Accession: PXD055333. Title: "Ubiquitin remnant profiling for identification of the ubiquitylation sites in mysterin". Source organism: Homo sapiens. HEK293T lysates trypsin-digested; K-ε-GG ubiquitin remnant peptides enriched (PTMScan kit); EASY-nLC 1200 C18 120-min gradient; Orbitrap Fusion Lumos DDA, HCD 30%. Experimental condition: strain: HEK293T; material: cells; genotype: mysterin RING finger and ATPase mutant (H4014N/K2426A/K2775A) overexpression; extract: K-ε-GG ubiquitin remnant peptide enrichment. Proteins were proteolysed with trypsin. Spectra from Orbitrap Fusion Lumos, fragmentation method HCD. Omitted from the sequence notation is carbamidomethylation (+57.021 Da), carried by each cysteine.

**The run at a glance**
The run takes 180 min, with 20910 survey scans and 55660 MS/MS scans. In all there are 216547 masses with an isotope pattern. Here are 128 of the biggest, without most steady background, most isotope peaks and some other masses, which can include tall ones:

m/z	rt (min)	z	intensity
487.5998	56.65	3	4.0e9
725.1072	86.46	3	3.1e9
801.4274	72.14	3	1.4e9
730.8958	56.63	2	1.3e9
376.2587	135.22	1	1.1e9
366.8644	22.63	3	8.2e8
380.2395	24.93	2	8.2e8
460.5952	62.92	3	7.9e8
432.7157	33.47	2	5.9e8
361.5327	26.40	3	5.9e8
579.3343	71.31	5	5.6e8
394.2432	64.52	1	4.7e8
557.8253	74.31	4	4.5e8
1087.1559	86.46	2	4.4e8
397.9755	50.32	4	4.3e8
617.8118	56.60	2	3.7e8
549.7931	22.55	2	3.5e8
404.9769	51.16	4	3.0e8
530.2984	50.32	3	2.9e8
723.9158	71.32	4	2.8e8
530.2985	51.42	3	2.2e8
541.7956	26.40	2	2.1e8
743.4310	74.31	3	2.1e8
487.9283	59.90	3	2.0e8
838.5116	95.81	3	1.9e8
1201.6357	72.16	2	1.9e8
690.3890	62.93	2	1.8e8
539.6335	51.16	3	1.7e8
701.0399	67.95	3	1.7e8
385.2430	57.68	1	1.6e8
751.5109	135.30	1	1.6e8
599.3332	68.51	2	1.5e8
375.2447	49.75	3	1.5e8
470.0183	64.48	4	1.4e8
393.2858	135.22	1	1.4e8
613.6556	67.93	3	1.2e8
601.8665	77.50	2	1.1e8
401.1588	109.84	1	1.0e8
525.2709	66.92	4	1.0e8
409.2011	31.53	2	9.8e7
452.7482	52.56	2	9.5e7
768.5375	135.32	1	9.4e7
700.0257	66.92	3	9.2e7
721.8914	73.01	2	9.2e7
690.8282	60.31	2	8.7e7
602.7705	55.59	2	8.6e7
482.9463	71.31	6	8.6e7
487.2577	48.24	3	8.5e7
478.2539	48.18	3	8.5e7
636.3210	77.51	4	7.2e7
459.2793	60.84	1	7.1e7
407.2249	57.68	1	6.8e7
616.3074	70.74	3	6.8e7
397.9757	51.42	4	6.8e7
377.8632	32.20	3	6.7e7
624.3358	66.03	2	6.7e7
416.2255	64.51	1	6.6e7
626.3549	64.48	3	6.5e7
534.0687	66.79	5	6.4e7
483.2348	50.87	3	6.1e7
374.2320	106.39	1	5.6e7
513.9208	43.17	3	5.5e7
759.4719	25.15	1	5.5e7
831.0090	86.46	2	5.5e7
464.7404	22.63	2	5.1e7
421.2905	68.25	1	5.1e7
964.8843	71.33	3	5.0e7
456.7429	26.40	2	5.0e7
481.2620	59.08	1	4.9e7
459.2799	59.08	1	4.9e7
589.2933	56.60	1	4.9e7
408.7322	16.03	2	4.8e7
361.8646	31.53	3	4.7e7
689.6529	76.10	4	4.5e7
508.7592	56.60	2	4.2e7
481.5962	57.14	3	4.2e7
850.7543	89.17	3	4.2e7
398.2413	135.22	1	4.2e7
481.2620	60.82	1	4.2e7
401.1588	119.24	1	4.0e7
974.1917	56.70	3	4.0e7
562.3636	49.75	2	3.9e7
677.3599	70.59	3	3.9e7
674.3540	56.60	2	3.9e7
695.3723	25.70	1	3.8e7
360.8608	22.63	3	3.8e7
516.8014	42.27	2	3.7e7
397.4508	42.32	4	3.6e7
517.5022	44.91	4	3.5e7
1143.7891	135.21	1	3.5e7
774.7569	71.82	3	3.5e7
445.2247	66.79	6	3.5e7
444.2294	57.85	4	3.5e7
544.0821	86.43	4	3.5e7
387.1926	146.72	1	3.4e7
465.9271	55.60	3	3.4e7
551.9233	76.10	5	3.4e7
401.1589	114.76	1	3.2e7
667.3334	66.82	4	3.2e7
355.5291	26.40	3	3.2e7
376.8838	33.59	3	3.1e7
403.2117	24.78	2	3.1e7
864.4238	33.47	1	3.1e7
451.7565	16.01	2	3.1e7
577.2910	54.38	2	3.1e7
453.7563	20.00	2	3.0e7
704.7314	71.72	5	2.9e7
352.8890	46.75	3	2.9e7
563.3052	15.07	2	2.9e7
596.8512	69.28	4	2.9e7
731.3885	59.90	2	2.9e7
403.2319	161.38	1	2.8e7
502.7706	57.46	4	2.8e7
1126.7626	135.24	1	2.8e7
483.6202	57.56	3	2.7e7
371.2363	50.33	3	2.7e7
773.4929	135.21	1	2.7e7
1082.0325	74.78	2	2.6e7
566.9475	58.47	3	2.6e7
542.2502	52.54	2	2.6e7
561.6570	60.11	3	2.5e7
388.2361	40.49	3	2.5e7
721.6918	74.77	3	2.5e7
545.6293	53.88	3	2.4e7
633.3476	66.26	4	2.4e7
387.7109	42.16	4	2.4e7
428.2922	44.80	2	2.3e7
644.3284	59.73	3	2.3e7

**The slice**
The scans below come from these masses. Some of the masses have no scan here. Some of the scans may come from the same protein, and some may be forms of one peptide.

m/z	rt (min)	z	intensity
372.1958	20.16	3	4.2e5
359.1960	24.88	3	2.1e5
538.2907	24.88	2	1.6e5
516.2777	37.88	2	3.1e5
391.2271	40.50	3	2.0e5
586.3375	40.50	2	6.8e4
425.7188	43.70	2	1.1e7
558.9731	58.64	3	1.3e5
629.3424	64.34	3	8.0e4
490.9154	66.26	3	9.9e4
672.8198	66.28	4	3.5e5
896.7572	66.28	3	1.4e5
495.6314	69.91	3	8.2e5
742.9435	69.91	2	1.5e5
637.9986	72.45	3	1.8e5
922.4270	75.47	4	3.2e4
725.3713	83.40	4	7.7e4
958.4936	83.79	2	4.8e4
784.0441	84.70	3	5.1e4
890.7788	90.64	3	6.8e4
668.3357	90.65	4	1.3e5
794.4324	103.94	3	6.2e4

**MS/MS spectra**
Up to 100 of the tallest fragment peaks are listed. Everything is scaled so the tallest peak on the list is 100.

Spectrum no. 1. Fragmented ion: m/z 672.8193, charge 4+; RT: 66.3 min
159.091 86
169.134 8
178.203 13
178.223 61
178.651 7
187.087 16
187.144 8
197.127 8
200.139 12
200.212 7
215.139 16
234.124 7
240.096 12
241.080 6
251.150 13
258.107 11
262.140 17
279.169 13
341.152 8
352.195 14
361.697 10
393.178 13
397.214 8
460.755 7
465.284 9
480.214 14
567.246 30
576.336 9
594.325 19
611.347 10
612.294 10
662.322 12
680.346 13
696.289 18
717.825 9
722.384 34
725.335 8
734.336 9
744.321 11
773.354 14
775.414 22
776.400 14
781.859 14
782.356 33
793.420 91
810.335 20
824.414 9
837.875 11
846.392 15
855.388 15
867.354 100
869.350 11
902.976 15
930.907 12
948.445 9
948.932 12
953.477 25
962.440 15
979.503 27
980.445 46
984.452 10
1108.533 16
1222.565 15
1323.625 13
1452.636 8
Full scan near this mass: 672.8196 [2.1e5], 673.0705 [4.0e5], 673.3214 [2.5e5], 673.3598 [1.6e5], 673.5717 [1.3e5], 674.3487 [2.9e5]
Fragment ions:
262.140	y2
393.178	y3
480.214	y4
567.246	y5
696.289	y6
810.335	y7
867.354	y8
980.445	y9
1222.565	y10
1323.625	y11
662.322	y11 2+
855.388	y14 2+
251.150	b2
352.195	b3
465.284	b4
594.325	b5
722.384	b6
361.697	b6 2+
793.420	b7
397.214	b7 2+
979.503	b8
1108.533	b9
962.440	y9-H2O
717.825	y12-H2O 2+
781.859	y13-H2O 2+
782.356	y13-NH3 2+
775.414	b7-H2O
776.400	b7-NH3
725.335	b12-NH3 2+
187.144	internal TI-CO
197.127	internal TI-H2O
215.139	internal TI
240.096	internal EQ-H2O
258.107	internal EQ
159.091	W immonium
Assignment: LHTIEQAWEQETK(gg)LGNESSMDK
Assignment confidence: confident
Lower-ranked matches: none

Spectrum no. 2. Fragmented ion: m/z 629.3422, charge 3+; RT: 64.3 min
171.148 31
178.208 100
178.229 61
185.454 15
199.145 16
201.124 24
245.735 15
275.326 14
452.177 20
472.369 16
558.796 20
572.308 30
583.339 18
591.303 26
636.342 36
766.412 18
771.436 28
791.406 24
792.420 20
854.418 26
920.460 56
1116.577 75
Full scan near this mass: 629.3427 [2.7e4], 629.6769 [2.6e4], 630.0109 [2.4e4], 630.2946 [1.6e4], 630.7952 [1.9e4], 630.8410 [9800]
Fragment ions:
591.303	y5
791.406	y7
920.460	y8
1116.577	y10
558.796	y10 2+
199.145	b2
792.420	y13-NH3 2+
171.148	a2
572.308	internal SK(gg)EI
Assignment: VVSK(gg)EIPVESIEEVSK
Assignment confidence: probable
Lower-ranked matches: none

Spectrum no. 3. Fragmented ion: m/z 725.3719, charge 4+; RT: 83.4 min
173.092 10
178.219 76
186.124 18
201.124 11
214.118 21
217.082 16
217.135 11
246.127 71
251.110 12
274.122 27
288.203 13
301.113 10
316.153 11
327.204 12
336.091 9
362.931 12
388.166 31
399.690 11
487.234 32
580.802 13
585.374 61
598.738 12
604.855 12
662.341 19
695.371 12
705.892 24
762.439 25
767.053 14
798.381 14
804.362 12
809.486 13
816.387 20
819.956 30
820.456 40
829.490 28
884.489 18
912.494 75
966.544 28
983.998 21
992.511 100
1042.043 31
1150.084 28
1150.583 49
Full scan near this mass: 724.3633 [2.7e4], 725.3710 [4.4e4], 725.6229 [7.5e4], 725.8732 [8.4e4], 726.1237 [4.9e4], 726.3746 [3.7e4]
Fragment ions:
288.203	y2
585.374	y5
829.490	y7
966.544	y8
604.855	y9 2+
705.892	y11 2+
762.439	y12 2+
819.956	y13 2+
912.494	y15 2+
992.511	y16 2+
1042.043	y17 2+
1150.084	y19 2+
767.053	y19 3+
274.122	b2
388.166	b3
487.234	b4
816.387	b7
983.998	y16-NH3 2+
798.381	b7-H2O
246.127	a2
186.124	internal NV-CO
201.124	internal LS
214.118	internal NV
217.082	internal SE
301.113	internal GQD
316.153	internal SEV
327.204	internal INV
820.456	y13 2+ 13C
1150.583	y19 2+ 13C
Assignment: CINVLSEVCGQDITTK(gg)HMLPTVLR
Assignment confidence: confident
Lower-ranked matches: none

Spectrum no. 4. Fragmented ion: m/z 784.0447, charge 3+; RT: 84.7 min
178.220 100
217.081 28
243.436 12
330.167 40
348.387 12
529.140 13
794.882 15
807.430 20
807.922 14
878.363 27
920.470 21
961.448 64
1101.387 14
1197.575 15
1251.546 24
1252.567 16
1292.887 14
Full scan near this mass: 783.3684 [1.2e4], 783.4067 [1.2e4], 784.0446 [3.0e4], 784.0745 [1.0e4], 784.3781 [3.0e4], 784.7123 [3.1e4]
Fragment ions:
878.363	y7
1251.546	y9
961.448	y15 2+
217.081	b2
330.167	b3
Assignment: TDLVPAFQNLMK(gg)DCEAEVR
Assignment confidence: probable
Lower-ranked matches: none

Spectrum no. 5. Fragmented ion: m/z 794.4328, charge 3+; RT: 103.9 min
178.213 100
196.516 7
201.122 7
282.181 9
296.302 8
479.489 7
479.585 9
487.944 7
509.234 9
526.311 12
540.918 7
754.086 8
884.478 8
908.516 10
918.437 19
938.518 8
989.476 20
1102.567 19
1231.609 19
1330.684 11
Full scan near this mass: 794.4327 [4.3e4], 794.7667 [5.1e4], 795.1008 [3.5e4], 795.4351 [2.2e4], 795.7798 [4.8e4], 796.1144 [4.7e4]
Fragment ions:
918.437	y6
989.476	y7
1102.567	y8
1231.609	y9
1330.684	y10
938.518	b9
282.181	internal LPA
Assignment: QLSQSLLPAIVELAEDAK(gg)WR
Assignment confidence: probable
Lower-ranked matches: none

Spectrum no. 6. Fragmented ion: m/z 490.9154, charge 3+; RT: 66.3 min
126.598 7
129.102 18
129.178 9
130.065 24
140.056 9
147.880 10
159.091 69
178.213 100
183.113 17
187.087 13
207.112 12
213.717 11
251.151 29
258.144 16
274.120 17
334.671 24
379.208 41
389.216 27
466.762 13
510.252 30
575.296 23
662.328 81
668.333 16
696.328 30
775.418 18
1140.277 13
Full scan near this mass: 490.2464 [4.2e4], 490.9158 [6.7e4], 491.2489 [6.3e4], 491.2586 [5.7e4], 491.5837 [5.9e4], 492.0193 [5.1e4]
Fragment ions:
389.216	y3
575.296	y4
662.328	y5
775.418	y6
251.151	b2
379.208	b3
510.252	b4
696.328	b5
129.102	y1-H2O
258.144	y2-NH3
668.333	a5
274.120	internal SW
159.091	W immonium
Assignment: LHQMWLSWNQK
Assignment confidence: confident
Lower-ranked matches: none

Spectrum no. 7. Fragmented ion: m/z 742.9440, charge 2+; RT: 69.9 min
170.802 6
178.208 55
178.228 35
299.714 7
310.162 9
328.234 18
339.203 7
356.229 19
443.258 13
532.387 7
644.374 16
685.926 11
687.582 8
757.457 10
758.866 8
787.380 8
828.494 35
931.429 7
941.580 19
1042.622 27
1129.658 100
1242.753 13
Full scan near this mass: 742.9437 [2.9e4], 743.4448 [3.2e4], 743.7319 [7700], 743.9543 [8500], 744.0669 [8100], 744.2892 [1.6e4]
Fragment ions:
644.374	y6
757.457	y7
828.494	y8
941.580	y9
1042.622	y10
1129.658	y11
1242.753	y12
356.229	b2
443.258	b3
339.203	b2-NH3
328.234	a2
Assignment: K(gg)LSTIALALGVER
Assignment confidence: confident
Lower-ranked matches: none

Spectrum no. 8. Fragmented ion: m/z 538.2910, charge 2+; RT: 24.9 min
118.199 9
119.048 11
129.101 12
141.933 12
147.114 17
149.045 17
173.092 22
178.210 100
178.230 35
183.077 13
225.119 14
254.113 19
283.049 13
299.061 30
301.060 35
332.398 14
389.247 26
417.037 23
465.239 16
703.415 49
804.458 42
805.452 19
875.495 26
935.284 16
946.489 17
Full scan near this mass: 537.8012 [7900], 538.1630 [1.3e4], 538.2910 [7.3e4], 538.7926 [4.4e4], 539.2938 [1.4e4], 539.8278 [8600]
Fragment ions:
147.114	y1
389.247	y2
703.415	y5
804.458	y6
875.495	y7
465.239	b8 2+
129.101	y1-H2O
183.077	b2-H2O
254.113	b3-H2O
173.092	a2
Assignment: EAATSNLK(gg)K
Assignment confidence: confident
Lower-ranked matches: none

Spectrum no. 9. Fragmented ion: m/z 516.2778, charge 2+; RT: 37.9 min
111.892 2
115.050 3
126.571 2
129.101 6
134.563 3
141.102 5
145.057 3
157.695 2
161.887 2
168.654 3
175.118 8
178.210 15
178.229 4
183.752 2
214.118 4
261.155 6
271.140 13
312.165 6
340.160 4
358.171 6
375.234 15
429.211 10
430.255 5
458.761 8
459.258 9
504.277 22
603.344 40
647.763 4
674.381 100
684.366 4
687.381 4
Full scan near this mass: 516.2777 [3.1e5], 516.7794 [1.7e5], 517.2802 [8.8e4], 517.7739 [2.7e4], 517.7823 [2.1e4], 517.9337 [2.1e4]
Fragment ions:
175.118	y1
375.234	y3
504.277	y4
603.344	y5
674.381	y6
458.761	y7 2+
358.171	b2
429.211	b3
340.160	b2-H2O
459.258	y7 2+ 13C
Assignment: DK(gg)AVESLR
Assignment confidence: confident
Lower-ranked matches: none

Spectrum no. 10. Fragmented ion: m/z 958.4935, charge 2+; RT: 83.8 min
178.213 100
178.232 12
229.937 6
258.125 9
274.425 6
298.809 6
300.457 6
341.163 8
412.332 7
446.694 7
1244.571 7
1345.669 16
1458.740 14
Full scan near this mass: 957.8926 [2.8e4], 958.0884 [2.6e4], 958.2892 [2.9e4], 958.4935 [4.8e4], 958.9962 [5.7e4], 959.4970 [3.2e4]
Fragment ions:
1345.669	y10
1458.740	y11
258.125	b2
341.163	b3-H2O
Assignment: AWTVLTEYYKSLEK(gg)A
Assignment confidence: unlikely
Lower-ranked matches: AWTVLTEYYK(gg)SLEKA [unlikely]

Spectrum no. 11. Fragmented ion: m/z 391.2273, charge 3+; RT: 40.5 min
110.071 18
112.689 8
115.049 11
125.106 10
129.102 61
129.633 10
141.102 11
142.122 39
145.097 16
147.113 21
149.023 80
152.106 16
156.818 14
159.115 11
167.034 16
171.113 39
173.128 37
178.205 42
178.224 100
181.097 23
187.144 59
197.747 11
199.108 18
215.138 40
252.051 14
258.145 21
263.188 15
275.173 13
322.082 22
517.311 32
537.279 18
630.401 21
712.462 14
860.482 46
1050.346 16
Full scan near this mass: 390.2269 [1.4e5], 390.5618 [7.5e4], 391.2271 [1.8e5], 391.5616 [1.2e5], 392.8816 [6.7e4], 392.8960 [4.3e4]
Fragment ions:
147.113	y1
275.173	y2
517.311	y3
630.401	y4
860.482	y6
215.138	b2
129.102	y1-H2O
258.145	y2-NH3
187.144	a2
Assignment: LTPTELK(gg)QK
Assignment confidence: confident
Lower-ranked matches: none

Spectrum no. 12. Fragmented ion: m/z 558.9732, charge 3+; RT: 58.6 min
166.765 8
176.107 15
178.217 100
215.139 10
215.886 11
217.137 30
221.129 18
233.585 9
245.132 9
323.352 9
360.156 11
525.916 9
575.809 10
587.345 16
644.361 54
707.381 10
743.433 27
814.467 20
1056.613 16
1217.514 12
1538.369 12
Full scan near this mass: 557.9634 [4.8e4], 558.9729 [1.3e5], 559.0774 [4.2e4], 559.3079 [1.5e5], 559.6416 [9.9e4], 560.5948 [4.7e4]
Fragment ions:
587.345	y5
644.361	y6
743.433	y7
814.467	y8
1056.613	y9
360.156	b3-H2O
221.129	a2
Assignment: FTELQK(gg)AVGPEITK
Assignment confidence: probable
Lower-ranked matches: none

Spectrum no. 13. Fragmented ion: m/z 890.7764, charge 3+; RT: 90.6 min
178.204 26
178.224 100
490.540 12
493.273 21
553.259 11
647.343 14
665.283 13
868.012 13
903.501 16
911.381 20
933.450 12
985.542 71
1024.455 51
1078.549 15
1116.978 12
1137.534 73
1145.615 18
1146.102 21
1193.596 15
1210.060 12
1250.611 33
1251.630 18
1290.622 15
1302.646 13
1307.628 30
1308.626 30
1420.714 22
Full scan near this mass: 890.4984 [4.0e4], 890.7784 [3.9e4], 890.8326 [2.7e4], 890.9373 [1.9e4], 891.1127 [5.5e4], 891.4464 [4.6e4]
Fragment ions:
1078.549	y8
1193.596	y9
1307.628	y10
1420.714	y11
911.381	b7
1024.455	b8
1137.534	b9
1250.611	b10
1308.626	y10 13C
Assignment: AYNHYFDLIIINDNLDK(gg)AFEK
Assignment confidence: probable
Lower-ranked matches: AYNHYFDLIIINDNLDKAFEK(gg) [unlikely]

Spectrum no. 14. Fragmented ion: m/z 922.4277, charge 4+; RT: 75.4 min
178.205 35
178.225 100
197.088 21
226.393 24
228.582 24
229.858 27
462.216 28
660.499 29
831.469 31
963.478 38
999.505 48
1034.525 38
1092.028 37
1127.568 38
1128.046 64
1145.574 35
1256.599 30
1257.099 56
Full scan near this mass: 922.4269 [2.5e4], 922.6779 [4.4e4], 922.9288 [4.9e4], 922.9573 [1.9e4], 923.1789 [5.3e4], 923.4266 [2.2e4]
Fragment ions:
1145.574	y9
963.478	y17 2+
1034.525	y19 2+
1092.028	y20 2+
1127.568	y21 2+
1256.599	y23 2+
1257.099	y23 2+ 13C
Assignment: CFGFVTYSNVEEADAAM(ox)AASPHAVDGNTVELK(gg)R
Assignment confidence: possible
Lower-ranked matches: none

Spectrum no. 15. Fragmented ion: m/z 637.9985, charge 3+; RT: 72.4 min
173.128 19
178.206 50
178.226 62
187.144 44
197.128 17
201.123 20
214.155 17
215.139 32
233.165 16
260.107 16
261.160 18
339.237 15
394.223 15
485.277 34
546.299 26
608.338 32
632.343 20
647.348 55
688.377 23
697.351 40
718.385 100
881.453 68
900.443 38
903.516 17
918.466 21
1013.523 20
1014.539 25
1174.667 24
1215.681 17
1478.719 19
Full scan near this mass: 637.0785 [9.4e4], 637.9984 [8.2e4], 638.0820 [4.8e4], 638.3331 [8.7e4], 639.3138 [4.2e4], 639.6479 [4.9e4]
Fragment ions:
546.299	y3
647.348	y4
718.385	y5
881.453	y6
918.466	b8
485.277	b4-NH3
900.443	b8-H2O
1013.523	b9-H2O
214.155	a2
233.165	internal LF-CO
261.160	internal LF
Assignment: QLFLETADLYATK(gg)ER
Assignment confidence: probable
Lower-ranked matches: none

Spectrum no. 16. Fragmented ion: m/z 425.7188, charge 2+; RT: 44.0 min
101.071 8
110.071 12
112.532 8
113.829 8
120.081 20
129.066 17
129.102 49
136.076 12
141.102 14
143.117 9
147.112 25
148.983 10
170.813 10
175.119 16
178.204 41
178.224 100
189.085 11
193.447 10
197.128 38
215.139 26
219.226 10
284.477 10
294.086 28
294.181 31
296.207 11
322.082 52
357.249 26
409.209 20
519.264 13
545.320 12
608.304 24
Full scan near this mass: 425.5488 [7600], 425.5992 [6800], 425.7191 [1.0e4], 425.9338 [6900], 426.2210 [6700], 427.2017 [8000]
Fragment ions: none
Assignment: unknown

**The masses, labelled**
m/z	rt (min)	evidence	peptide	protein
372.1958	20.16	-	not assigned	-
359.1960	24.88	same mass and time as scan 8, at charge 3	EAATSNLK(gg)K	PPP2R1A
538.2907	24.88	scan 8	EAATSNLK(gg)K	PPP2R1A
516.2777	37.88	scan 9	DK(gg)AVESLR	PPP2R1A (or a close relative)
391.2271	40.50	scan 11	LTPTELK(gg)QK	PAPSS1
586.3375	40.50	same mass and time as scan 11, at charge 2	LTPTELK(gg)QK	PAPSS1
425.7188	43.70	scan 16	not assigned	-
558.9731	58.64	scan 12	FTELQK(gg)AVGPEITK	PPP2R1A
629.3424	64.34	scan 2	VVSK(gg)EIPVESIEEVSK	OGA
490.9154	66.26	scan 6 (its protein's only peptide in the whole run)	LHQMWLSWNQK	PLIN3 (rests on one peptide)
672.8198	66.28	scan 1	LHTIEQAWEQETK(gg)LGNESSMDK	CEP290
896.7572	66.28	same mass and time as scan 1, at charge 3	LHTIEQAWEQETK(gg)LGNESSMDK	CEP290
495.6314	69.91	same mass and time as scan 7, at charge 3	K(gg)LSTIALALGVER	PPP2R1A (or a close relative)
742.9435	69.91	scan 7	K(gg)LSTIALALGVER	PPP2R1A (or a close relative)
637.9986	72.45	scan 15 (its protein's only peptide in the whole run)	QLFLETADLYATK(gg)ER	GPR89A (rests on one peptide)
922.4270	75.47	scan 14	CFGFVTYSNVEEADAAM(ox)AASPHAVDGNTVELK(gg)R (uncertain)	HNRNPA0, if the peptide is right
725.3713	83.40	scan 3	CINVLSEVCGQDITTK(gg)HMLPTVLR	PPP2R1A
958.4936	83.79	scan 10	AWTVLTEYYKSLEK(gg)A (only a guess)	PAPSS1, if the peptide is right
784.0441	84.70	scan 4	TDLVPAFQNLMK(gg)DCEAEVR	PPP2R1A
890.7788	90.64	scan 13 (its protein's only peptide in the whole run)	AYNHYFDLIIINDNLDK(gg)AFEK (site uncertain)	PALS2 (rests on one peptide)
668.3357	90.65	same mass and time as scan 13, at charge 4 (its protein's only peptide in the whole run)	AYNHYFDLIIINDNLDK(gg)AFEK (site uncertain)	PALS2 (rests on one peptide)
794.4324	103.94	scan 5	QLSQSLLPAIVELAEDAK(gg)WR	PPP2R1A (or a close relative)

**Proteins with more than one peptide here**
- Scans 3, 4, 5, 7, 8, 9 and 12: 7 peptides of Serine/threonine-protein phosphatase 2A 65 kDa regulatory subunit A alpha isoform (PPP2R1A, P30153). These scans cover residues 34-46, 106-113, 267-299, 399-418, 460-468 and 504-527 of its 589 residues. 3 of the peptides could also come from a close relative.